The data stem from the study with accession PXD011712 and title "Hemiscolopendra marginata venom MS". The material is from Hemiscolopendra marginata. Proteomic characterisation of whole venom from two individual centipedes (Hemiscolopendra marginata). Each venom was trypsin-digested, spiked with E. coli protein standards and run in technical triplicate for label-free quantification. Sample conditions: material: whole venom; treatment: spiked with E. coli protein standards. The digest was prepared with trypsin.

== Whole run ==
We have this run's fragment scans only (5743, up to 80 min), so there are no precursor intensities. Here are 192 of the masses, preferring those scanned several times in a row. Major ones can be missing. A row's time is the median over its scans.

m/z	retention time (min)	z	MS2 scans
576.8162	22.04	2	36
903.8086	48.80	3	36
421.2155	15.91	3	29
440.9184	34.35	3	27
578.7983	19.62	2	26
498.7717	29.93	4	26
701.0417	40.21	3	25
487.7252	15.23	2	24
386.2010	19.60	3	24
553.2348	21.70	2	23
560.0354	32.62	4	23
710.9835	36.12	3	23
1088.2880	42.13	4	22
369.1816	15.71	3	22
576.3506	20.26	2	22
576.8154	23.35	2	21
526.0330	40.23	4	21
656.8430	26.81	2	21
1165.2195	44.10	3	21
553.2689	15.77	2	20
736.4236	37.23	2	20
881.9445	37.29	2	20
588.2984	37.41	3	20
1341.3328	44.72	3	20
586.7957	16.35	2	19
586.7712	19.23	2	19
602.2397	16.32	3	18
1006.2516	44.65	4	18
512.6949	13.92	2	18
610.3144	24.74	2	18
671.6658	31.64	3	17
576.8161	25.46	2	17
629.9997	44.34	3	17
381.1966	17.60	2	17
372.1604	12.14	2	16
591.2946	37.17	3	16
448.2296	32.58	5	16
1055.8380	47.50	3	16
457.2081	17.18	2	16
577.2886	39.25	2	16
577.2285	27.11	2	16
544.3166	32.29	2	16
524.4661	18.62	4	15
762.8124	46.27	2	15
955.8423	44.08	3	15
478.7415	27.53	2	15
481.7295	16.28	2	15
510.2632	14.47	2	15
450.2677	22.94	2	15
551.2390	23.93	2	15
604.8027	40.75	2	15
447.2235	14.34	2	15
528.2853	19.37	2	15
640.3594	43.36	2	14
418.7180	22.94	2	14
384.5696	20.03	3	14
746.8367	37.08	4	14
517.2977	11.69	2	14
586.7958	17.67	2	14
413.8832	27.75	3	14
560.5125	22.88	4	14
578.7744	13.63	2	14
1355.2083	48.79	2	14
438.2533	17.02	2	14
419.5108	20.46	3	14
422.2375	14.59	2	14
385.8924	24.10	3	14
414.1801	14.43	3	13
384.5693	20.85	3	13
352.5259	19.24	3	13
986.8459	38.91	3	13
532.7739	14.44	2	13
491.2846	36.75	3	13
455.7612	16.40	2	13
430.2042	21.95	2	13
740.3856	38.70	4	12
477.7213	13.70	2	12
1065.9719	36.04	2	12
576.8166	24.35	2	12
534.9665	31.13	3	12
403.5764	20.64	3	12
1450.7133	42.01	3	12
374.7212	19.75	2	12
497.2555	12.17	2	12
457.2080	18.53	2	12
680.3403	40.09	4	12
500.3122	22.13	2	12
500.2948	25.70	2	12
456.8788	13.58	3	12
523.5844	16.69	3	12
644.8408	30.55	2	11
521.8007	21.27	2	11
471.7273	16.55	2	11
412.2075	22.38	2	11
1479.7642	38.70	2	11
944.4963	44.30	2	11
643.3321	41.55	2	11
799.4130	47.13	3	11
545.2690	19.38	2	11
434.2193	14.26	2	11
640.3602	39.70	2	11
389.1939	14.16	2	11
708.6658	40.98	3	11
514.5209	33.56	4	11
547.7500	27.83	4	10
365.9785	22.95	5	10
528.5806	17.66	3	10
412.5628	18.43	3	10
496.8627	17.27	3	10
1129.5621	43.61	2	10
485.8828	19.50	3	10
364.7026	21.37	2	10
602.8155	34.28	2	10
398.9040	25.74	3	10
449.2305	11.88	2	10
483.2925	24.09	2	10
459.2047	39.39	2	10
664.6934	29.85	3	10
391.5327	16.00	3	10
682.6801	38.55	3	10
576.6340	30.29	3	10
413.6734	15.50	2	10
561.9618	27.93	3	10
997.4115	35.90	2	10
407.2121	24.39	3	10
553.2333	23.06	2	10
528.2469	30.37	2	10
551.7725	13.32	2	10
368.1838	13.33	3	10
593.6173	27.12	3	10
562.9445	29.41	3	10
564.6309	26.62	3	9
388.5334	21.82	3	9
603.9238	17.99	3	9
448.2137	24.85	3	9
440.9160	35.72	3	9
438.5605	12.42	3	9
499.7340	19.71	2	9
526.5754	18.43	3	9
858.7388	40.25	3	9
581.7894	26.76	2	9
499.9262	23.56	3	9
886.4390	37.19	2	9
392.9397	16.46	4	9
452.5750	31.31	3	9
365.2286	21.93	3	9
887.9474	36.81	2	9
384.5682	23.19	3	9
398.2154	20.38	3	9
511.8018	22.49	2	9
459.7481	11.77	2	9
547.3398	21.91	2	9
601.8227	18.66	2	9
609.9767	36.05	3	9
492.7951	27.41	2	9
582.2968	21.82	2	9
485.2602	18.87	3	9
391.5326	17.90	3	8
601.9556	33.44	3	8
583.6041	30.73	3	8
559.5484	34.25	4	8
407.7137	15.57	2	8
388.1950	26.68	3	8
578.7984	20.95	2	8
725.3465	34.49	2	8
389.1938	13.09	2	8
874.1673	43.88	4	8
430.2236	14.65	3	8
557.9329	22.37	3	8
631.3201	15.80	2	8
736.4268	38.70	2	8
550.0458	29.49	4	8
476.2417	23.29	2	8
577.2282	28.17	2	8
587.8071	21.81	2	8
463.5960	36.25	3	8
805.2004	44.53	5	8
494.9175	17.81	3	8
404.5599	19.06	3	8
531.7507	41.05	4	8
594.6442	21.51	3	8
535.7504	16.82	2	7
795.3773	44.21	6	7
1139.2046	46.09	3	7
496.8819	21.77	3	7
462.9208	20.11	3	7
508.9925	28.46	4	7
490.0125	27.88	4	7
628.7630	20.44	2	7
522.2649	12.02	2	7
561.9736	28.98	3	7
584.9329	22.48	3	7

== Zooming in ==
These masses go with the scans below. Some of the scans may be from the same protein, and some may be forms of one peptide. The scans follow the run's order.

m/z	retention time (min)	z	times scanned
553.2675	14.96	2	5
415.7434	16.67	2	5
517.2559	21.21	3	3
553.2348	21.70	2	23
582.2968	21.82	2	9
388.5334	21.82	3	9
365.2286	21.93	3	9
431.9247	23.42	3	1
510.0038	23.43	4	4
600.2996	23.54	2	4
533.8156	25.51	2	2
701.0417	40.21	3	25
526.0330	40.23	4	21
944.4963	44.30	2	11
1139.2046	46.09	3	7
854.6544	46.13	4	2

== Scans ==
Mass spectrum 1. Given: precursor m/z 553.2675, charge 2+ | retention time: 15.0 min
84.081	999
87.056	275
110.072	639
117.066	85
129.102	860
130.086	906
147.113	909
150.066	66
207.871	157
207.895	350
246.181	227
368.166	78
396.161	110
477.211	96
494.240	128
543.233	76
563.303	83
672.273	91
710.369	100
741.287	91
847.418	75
Explained peaks: {"y1": 147.113, "y2": 246.181, "y5": 563.303, "y6": 710.369, "b4": 396.161, "b5": 543.233, "b6": 672.273, "y1-18": 129.102, "y1-17": 130.086, "b7-18": 741.287, "a2": 117.066, "a4": 368.166, "imm(K-17)": 84.081, "imm(N)": 87.056, "imm(H)": 110.072}
Top hit: GSNHFESTVK, probability 99%
Protein: Venom protein (A0A646QDF2, Hemiscolopendra marginata)

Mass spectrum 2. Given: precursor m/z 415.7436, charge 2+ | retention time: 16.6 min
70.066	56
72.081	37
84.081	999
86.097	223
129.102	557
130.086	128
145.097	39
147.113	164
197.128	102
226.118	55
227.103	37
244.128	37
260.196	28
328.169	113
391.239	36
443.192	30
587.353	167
Explained peaks: {"y1": 147.113, "y2": 260.196, "y3": 391.239, "y5": 587.353, "b2": 244.128, "y1-18": 129.102, "y1-17": 130.086, "b2-18": 226.118, "b2-17": 227.103, "internal PVM": 328.169, "internal DPVM": 443.192, "imm(P)": 70.066, "imm(V)": 72.081, "imm(K-17)": 84.081, "imm(L/I)": 86.097}
Top hit: KDPVMLK, probability 99%
Protein: Venom protein (A0A646QDF2, Hemiscolopendra marginata)

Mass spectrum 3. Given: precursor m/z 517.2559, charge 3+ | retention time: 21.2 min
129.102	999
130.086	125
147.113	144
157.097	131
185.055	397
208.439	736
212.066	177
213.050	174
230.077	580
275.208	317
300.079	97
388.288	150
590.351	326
Explained peaks: {"y1": 147.113, "y2": 275.208, "y3": 388.288, "y5": 590.351, "b2": 230.077, "y1-18": 129.102, "y1-17": 130.086, "b2-18": 212.066, "b2-17": 213.050, "b3-17": 300.079}
Top hit: DNSPSQTMVSDIKK, probability 90%
Protein: Venom protein (A0A646QDF2, Hemiscolopendra marginata)

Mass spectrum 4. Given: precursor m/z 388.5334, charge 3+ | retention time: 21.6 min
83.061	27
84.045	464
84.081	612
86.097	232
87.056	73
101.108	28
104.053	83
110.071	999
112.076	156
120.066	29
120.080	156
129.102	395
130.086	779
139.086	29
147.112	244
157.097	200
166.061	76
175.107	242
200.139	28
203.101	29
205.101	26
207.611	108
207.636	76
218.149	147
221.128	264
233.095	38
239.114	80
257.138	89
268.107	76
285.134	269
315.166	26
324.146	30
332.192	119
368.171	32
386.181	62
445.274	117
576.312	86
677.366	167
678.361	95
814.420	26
Explained peaks: {"y1": 147.112, "y2": 218.149, "y3": 332.192, "y4": 445.274, "y5": 576.312, "y6": 677.366, "y7": 814.420, "b2": 203.101, "y1-18": 129.102, "y1-17": 130.086, "y2-18": 200.139, "y3-17": 315.166, "a2": 175.107, "internal TM-28": 205.101, "internal TM": 233.095, "internal HT": 239.114, "internal FH-28": 257.138, "internal FH": 285.134, "internal TFH-18": 368.171, "internal TFH": 386.181, "imm(K-17)": 84.081, "imm(L/I)": 86.097, "imm(N)": 87.056, "imm(K)": 101.108, "imm(M)": 104.053, "imm(H)": 110.071, "imm(F)": 120.080}
Top hit: TTFHTMLNAK, probability 99%
Protein: Venom protein (A0A646QDF2, Hemiscolopendra marginata)

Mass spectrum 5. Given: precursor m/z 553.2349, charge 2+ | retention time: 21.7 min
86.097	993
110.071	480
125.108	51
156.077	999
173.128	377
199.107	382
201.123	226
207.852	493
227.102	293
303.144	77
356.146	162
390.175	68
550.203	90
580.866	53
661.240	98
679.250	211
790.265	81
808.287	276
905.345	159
Explained peaks: {"y1": 156.077, "y2": 303.144, "y3": 390.175, "y4": 550.203, "y5": 679.250, "y6": 808.287, "y7": 905.345, "b2": 201.123, "y5-18": 661.240, "a2": 173.128, "internal PE-28": 199.107, "internal PE": 227.102, "internal PEE": 356.146, "imm(L/I)": 86.097, "imm(H)": 110.071}
Top hit: LSPEEC(+57.02)SFH, probability 99%
Protein: Venom protein (A0A646QCB8, Hemiscolopendra marginata)

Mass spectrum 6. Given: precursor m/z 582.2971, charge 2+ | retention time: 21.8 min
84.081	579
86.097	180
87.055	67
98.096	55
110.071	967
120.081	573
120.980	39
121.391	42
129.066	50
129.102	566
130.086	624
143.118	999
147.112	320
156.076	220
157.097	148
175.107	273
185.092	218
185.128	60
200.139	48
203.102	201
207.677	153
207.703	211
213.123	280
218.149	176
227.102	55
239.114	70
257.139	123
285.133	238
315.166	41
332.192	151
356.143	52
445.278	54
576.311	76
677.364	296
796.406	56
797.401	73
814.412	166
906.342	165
The same neutral mass as scan 4, in a different charge state and at about the same time. Recurring here: that scan's b2, y1, y2, y3, y4, y5 and y6.
Explained peaks: {"y1": 147.112, "y2": 218.149, "y3": 332.192, "y4": 445.278, "y5": 576.311, "y6": 677.364, "b2": 203.102, "y1-18": 129.102, "y1-17": 130.086, "y2-18": 200.139, "y3-17": 315.166, "y7-18": 796.406, "y7-17": 797.401, "b2-18": 185.092, "a2": 175.107, "internal HT": 239.114, "internal FH-28": 257.139, "internal FH": 285.133, "imm(K-17)": 84.081, "imm(L/I)": 86.097, "imm(N)": 87.055, "imm(H)": 110.071, "imm(F)": 120.081}
Top hit: TTFHTMLNAK, probability 99%
Protein: Venom protein (A0A646QDF2, Hemiscolopendra marginata)

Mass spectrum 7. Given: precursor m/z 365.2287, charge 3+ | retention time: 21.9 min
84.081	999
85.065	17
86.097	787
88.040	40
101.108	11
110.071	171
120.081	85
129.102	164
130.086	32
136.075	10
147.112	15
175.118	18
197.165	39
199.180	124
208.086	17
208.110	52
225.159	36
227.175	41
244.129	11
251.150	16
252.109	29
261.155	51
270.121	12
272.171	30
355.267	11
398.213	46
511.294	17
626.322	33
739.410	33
Explained peaks: {"y1": 147.112, "y2": 261.155, "y3": 398.213, "y4": 511.294, "y5": 626.322, "y6": 739.410, "b3": 355.267, "y1-18": 129.102, "y1-17": 130.086, "y2-17": 244.129, "b2-17": 225.159, "a1": 101.108, "internal LI-28": 199.180, "internal LI": 227.175, "internal LH": 251.150, "internal HN": 252.109, "imm(K-17)": 84.081, "imm(L/I)": 86.097, "imm(D)": 88.040, "imm(H)": 110.071}
Top hit: KLILDLHNK, probability 99%
Protein: Cysteine-rich venom protein (A0A646QI21, Hemiscolopendra marginata)

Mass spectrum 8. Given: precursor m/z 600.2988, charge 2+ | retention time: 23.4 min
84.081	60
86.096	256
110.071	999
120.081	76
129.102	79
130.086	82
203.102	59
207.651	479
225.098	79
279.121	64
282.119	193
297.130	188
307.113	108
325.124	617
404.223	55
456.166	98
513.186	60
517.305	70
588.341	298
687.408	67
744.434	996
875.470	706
Explained peaks: {"y5": 687.408, "b5": 513.186, "imm(L/I)": 86.096}
Top hit: GPNDERWGIR, probability 60%
Protein: Purine nucleoside phosphorylase (A0A646QC77, Hemiscolopendra marginata), if the peptide is right

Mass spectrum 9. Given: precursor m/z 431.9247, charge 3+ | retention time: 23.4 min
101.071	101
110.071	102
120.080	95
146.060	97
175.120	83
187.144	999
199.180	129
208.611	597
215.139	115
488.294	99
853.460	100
Explained peaks: {"y1": 175.120, "y4": 488.294, "y7": 853.460, "b2": 215.139, "a2": 187.144, "imm(H)": 110.071}
Top hit: TLILDLHNKAR, probability 90%
Protein: a variant or close relative of Cysteine-rich venom protein (A0A646QI21, Hemiscolopendra marginata)

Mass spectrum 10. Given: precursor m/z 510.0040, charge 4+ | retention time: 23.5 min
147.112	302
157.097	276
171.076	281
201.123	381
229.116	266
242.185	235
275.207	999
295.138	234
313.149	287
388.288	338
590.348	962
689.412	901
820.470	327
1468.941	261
Against scan 3, the neutral mass is about 487.24 Da heavier. Recurring here: scan 3's y1, y2, y3 and y5.
Explained peaks: {"y1": 147.112, "y2": 275.207, "y3": 388.288, "y5": 590.348, "y6": 689.412, "y7": 820.470, "b2": 229.116, "a2": 201.123, "internal IK": 242.185, "internal PSQ-18": 295.138, "internal PSQ": 313.149}
Top hit: IDMKDNSPSQTMVSDIKK, probability 90%
Protein: Venom protein (A0A646QDF2, Hemiscolopendra marginata)

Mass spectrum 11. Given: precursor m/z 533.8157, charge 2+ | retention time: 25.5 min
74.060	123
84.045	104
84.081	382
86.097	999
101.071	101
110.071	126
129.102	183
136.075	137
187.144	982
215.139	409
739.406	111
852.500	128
Explained peaks: {"y6": 739.406, "y7": 852.500, "b2": 215.139, "y1-18": 129.102, "a1": 74.060, "a2": 187.144, "imm(K-17)": 84.081, "imm(L/I)": 86.097, "imm(H)": 110.071}
Top hit: TLILDLHNK, probability 90%
Protein: a variant or close relative of Cysteine-rich venom protein (A0A646QI21, Hemiscolopendra marginata)

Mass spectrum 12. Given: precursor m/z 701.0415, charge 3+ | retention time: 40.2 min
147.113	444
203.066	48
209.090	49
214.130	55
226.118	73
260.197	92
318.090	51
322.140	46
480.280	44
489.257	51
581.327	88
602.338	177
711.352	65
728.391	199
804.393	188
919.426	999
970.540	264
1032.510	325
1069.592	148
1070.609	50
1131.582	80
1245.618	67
Explained peaks: {"y1": 147.113, "y2": 260.197, "y4": 480.280, "y5": 581.327, "y6": 728.391, "y8": 970.540, "y9": 1069.592, "b2": 214.130, "b4": 489.257, "b5": 602.338, "b7": 804.393, "b8": 919.426, "b9": 1032.510, "b10": 1131.582, "b11": 1245.618, "internal SD": 203.066, "internal SDD": 318.090, "internal TGY": 322.140}
Top hit: GRQFLSDDIVNKFTGYLK, probability 99%
Protein: Venom protein (A0A646QCB8, Hemiscolopendra marginata)

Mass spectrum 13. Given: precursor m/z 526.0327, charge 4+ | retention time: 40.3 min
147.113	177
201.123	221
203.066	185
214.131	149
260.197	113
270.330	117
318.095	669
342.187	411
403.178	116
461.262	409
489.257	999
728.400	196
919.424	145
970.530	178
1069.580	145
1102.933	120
Same neutral mass as scan 12, in a different charge state and at about the same time. The peaks in common include scan 12's b2, b4, b8, y1, y2, y6 and y8.
Explained peaks: {"y1": 147.113, "y2": 260.197, "y6": 728.400, "y8": 970.530, "b2": 214.131, "b3": 342.187, "b4": 489.257, "b8": 919.424, "a4": 461.262, "internal LS": 201.123, "internal SD": 203.066, "internal SDD": 318.095}
Top hit: GRQFLSDDIVNKFTGYLK, probability 90%
Protein: Venom protein (A0A646QCB8, Hemiscolopendra marginata)

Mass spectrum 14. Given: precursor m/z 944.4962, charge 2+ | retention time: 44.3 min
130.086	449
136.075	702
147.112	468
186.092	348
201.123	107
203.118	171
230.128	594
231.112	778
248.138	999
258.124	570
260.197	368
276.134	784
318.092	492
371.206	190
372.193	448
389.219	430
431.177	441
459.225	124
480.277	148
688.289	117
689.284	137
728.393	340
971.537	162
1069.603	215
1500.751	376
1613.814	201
Relative to scan 13, the neutral mass is about 213.12 Da lighter. Shared peaks include that scan's y1, y2 and y6. Moved by the same mass: that scan's b4 to 276.134 (b2 here).
Explained peaks: {"y1": 147.112, "y2": 260.197, "y4": 480.277, "y6": 728.393, "y9": 1069.603, "b2": 276.134, "b3": 389.219, "y1-17": 130.086, "b2-18": 258.124, "b3-18": 371.206, "b3-17": 372.193, "b4-17": 459.225, "b6-18": 688.289, "a2": 248.138, "internal LS": 201.123, "internal SDD": 318.092, "internal LSDD": 431.177, "imm(Y)": 136.075}
Top hit: QFLSDDIVNKFTGYLK, probability 90%
Protein: Venom protein (A0A646QCB8, Hemiscolopendra marginata)

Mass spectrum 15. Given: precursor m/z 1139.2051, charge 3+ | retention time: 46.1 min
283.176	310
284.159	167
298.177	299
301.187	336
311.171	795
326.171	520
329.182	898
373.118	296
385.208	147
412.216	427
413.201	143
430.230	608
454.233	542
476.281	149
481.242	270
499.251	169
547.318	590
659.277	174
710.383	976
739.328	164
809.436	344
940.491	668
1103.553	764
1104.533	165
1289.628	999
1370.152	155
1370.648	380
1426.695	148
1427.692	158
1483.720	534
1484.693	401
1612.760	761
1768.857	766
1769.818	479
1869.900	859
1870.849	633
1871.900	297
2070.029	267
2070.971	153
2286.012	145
Explained peaks: {"y4": 476.281, "y5": 547.318, "y6": 710.383, "y7": 809.436, "y8": 940.491, "y9": 1103.553, "y10": 1289.628, "y11": 1426.695, "y12": 1483.720, "y13": 1612.760, "y15": 1768.857, "y16": 1869.900, "y18": 2070.029, "y24(2+)": 1370.152, "b3": 329.182, "b4": 430.230, "y26-18(2+)": 1484.693, "b3-18": 311.171, "b4-18": 412.216, "b4-17": 413.201, "b5-18": 499.251, "b6-18": 659.277, "a3": 301.187, "internal PDI": 326.171, "internal C(+57.02)PD": 373.118, "internal PDIQ": 454.233, "y24(2+)+i": 1370.648, "y11+i": 1427.692}
Top hit: NTLTSC(+57.02)PDIQSESITGVEGHWYMVYASTLR, probability 99%
Protein: Venom protein (A0A646QDF2, Hemiscolopendra marginata)

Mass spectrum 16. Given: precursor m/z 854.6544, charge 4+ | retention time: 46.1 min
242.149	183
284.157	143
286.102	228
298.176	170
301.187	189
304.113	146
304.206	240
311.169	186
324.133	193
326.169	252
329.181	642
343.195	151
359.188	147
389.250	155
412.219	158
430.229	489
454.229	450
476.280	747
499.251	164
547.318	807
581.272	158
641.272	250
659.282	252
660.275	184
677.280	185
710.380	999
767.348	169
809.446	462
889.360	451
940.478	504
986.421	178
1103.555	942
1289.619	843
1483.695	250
Same neutral mass as scan 15, in a different charge state and at about the same time. Shared peaks include scan 15's y4, y5, y6, y7, y8, y9, y10 and y12.
Explained peaks: {"y3": 389.250, "y4": 476.280, "y5": 547.318, "y6": 710.380, "y7": 809.446, "y8": 940.478, "y9": 1103.555, "y10": 1289.619, "y12": 1483.695, "b3": 329.181, "b4": 430.229, "b6": 677.280, "b8": 889.360, "b3-18": 311.169, "b4-18": 412.219, "b5-18": 499.251, "b6-18": 659.282, "b6-17": 660.275, "a3": 301.187, "internal IQ": 242.149, "internal SES-18": 286.102, "internal SES": 304.113, "internal PDI": 326.169, "internal SITG": 359.188, "internal PDIQ": 454.229}
Top hit: NTLTSC(+57.02)PDIQSESITGVEGHWYMVYASTLR, probability 90%
Protein: Venom protein (A0A646QDF2, Hemiscolopendra marginata)

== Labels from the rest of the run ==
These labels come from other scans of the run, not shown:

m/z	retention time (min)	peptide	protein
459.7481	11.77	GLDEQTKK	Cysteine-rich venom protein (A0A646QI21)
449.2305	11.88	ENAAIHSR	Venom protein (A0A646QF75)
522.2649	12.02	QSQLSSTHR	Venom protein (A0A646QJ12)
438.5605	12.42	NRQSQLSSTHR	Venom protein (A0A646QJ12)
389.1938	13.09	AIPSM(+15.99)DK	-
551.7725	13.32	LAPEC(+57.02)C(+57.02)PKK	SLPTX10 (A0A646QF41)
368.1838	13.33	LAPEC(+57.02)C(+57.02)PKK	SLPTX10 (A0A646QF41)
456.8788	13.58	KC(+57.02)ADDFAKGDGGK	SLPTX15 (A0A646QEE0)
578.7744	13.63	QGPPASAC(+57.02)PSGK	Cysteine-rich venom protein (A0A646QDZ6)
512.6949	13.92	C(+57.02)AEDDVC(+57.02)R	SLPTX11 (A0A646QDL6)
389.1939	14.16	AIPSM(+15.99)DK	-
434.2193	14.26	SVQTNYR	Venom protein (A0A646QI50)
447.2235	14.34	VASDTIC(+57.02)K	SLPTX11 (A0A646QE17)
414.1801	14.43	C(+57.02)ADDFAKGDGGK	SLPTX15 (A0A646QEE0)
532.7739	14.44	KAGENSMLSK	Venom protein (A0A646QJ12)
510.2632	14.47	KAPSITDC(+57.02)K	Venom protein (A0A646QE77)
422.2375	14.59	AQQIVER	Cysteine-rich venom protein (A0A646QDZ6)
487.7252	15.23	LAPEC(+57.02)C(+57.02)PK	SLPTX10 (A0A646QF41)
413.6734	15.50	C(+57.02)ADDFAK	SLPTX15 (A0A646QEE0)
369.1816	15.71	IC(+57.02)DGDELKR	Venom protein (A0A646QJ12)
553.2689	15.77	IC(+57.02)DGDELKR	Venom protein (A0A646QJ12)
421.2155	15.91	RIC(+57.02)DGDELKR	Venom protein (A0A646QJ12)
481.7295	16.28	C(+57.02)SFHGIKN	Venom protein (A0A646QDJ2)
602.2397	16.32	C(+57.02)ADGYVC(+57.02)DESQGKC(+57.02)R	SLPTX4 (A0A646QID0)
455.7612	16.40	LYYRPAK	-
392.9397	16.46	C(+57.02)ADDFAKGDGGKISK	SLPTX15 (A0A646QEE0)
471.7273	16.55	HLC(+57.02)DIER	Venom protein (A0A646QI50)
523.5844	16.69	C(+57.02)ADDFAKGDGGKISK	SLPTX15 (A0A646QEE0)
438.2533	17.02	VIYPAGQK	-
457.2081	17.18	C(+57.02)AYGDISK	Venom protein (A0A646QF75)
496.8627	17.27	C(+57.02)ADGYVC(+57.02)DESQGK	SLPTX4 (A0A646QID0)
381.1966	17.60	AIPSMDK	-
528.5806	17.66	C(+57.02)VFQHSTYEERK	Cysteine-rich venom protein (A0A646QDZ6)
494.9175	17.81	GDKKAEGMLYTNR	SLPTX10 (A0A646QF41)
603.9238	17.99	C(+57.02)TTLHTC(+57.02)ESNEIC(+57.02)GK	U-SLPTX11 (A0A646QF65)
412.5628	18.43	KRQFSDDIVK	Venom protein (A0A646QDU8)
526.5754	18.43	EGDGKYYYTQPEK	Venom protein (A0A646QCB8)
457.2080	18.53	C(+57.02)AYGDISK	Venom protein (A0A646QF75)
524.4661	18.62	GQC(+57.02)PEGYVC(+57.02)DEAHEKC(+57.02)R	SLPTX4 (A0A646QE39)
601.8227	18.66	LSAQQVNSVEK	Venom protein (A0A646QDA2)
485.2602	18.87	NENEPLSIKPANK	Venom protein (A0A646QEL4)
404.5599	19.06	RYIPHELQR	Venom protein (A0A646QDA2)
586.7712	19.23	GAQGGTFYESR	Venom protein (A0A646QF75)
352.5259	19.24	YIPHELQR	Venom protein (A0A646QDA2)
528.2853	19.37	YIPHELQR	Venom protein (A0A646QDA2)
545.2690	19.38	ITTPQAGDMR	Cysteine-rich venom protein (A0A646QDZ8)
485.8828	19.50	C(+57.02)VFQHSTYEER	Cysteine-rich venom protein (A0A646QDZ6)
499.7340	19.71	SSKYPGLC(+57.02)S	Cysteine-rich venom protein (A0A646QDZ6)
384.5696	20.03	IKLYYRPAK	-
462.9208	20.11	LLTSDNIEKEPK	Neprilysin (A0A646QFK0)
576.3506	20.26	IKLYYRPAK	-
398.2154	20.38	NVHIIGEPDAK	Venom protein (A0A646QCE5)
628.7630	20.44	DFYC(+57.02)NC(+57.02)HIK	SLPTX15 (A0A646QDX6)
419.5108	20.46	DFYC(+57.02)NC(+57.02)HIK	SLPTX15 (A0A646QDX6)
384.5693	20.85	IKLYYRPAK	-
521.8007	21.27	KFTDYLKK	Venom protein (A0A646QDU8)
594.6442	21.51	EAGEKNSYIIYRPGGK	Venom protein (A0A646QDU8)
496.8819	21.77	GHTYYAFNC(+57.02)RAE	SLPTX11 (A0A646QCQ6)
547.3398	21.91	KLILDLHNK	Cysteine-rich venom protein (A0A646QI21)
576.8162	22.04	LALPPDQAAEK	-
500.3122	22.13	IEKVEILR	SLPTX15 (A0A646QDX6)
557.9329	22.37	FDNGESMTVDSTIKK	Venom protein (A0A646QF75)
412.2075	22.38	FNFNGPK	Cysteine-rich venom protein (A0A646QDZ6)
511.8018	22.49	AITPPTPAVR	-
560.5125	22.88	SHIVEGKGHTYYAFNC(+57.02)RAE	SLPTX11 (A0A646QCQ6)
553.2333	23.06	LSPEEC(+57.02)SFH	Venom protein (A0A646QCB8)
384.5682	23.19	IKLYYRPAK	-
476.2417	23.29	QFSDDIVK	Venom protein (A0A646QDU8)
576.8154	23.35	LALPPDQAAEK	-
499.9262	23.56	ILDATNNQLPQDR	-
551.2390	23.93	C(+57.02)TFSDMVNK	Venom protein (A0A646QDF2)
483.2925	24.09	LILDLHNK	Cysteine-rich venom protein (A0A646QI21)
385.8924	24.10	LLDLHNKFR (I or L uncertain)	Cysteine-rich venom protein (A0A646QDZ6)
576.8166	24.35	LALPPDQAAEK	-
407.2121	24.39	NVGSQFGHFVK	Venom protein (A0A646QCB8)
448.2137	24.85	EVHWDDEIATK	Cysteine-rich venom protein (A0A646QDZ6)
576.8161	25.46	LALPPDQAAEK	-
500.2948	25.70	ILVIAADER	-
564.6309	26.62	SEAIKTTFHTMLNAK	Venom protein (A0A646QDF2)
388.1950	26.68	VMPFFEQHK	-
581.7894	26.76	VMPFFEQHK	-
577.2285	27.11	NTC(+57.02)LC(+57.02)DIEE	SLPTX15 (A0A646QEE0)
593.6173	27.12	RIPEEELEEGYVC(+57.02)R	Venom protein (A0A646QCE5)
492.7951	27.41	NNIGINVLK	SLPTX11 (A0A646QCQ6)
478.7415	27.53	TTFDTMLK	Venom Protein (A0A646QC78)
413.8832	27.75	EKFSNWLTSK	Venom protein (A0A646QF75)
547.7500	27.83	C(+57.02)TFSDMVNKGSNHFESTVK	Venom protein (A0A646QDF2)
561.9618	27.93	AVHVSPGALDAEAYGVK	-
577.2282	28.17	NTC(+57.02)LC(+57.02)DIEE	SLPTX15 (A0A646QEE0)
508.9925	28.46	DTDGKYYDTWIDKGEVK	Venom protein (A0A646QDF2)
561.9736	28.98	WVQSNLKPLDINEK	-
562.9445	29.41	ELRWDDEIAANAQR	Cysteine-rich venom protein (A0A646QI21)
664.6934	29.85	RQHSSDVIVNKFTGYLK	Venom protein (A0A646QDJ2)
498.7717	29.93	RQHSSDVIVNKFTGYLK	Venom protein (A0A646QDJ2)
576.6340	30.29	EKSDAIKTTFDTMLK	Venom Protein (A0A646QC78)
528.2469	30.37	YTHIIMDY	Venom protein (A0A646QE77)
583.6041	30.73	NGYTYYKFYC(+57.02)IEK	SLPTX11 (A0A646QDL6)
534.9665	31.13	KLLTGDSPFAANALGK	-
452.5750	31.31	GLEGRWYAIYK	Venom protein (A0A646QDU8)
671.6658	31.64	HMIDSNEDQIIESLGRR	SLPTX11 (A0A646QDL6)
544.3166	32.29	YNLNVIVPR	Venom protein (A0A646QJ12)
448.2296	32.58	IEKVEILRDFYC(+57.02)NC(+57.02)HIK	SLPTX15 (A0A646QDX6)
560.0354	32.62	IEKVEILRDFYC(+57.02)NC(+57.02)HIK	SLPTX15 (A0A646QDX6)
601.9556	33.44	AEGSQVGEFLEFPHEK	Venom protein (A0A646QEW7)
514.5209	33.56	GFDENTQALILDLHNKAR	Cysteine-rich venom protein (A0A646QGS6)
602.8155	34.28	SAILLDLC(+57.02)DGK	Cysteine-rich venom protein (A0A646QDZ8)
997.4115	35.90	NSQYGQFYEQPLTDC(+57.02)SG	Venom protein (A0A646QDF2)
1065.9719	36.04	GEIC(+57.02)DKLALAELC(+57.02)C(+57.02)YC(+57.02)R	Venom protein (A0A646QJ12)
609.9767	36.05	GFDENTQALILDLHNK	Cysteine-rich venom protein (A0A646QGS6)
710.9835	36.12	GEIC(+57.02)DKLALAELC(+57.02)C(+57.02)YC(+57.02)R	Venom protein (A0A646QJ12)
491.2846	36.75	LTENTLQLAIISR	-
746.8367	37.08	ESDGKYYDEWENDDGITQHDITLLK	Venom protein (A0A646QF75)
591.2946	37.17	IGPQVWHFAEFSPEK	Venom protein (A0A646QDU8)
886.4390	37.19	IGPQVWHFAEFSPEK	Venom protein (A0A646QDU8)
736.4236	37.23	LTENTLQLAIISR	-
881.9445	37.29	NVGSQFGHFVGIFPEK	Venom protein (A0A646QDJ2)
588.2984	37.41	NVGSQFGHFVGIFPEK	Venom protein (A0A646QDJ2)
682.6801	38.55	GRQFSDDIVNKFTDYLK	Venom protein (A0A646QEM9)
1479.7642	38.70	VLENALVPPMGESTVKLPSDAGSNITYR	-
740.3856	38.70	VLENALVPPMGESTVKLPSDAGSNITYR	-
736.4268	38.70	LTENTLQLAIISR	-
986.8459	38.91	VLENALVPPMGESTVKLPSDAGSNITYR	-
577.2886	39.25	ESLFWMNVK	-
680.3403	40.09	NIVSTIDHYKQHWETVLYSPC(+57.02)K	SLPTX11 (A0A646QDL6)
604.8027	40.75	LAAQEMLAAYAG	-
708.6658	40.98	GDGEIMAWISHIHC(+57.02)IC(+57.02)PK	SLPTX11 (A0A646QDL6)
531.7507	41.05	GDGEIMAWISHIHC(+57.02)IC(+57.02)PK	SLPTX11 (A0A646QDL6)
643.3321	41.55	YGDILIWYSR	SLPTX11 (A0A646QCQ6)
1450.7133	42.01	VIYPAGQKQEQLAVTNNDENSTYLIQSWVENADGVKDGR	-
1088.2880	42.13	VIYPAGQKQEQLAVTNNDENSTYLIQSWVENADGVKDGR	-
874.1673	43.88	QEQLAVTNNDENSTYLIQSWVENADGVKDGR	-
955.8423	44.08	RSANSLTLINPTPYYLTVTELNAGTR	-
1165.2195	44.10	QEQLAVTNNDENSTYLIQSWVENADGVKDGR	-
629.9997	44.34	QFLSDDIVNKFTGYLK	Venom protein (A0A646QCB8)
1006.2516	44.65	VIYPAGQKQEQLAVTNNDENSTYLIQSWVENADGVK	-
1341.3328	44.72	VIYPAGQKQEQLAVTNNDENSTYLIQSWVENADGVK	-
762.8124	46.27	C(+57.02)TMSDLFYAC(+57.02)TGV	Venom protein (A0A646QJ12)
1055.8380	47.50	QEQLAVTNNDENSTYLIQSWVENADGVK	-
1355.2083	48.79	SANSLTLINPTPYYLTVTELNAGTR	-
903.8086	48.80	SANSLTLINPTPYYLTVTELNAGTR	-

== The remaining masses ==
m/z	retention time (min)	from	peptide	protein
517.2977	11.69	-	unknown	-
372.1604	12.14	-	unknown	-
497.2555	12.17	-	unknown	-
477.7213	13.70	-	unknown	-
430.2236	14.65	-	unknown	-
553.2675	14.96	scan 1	GSNHFESTVK	Venom protein (A0A646QDF2)
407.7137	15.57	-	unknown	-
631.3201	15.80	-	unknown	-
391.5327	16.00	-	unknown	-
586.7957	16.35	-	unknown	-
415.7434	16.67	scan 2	KDPVMLK	Venom protein (A0A646QDF2)
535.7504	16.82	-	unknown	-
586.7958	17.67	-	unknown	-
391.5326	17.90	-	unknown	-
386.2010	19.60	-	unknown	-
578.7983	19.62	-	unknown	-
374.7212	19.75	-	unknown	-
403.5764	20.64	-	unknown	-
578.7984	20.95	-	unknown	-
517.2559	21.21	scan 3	DNSPSQTMVSDIKK	Venom protein (A0A646QDF2)
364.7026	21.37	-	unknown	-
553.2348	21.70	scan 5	LSPEEC(+57.02)SFH	Venom protein (A0A646QCB8)
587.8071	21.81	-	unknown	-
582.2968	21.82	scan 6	TTFHTMLNAK	Venom protein (A0A646QDF2)
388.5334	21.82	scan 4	TTFHTMLNAK	Venom protein (A0A646QDF2)
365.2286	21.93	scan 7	KLILDLHNK	Cysteine-rich venom protein (A0A646QI21)
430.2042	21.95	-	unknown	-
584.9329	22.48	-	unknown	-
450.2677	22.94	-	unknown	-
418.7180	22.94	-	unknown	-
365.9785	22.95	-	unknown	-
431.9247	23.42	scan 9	TLILDLHNKAR	a variant or close relative of Cysteine-rich venom protein (A0A646QI21)
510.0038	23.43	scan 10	IDMKDNSPSQTMVSDIKK	Venom protein (A0A646QDF2)
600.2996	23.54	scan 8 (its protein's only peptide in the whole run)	GPNDERWGIR (uncertain)	Purine nucleoside phosphorylase (A0A646QC77), if the peptide is right (rests on one peptide)
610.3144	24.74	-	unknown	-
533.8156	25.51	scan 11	TLILDLHNK	a variant or close relative of Cysteine-rich venom protein (A0A646QI21)
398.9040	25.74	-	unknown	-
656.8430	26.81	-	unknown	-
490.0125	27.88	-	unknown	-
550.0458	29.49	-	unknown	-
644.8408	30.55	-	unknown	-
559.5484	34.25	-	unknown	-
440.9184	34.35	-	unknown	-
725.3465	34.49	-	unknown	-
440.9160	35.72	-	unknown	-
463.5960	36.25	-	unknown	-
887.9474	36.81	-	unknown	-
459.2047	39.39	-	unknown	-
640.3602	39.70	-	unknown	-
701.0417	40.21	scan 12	GRQFLSDDIVNKFTGYLK	Venom protein (A0A646QCB8)
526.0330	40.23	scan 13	GRQFLSDDIVNKFTGYLK	Venom protein (A0A646QCB8)
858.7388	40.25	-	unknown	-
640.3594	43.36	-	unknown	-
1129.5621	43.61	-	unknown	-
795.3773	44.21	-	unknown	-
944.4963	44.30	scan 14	QFLSDDIVNKFTGYLK	Venom protein (A0A646QCB8)
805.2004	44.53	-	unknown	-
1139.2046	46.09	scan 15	NTLTSC(+57.02)PDIQSESITGVEGHWYMVYASTLR	Venom protein (A0A646QDF2)
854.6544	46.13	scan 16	NTLTSC(+57.02)PDIQSESITGVEGHWYMVYASTLR	Venom protein (A0A646QDF2)
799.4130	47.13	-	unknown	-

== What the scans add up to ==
- Scans 1, 2, 3, 4, 6, 10, 15 and 16: 6 peptides of Venom protein (A0A646QDF2, Hemiscolopendra marginata). These scans cover residues 20-49, 63-90, 108-114 and 152-161 of its 178 residues.
- Scans 5, 12, 13 and 14: 3 peptides of Venom protein (A0A646QCB8, Hemiscolopendra marginata). These scans cover residues 142-159 and 171-179 of its 179 residues.
- Scans 7, 9 and 11: 3 peptides of Cysteine-rich venom protein (A0A646QI21, Hemiscolopendra marginata) or of its close relatives.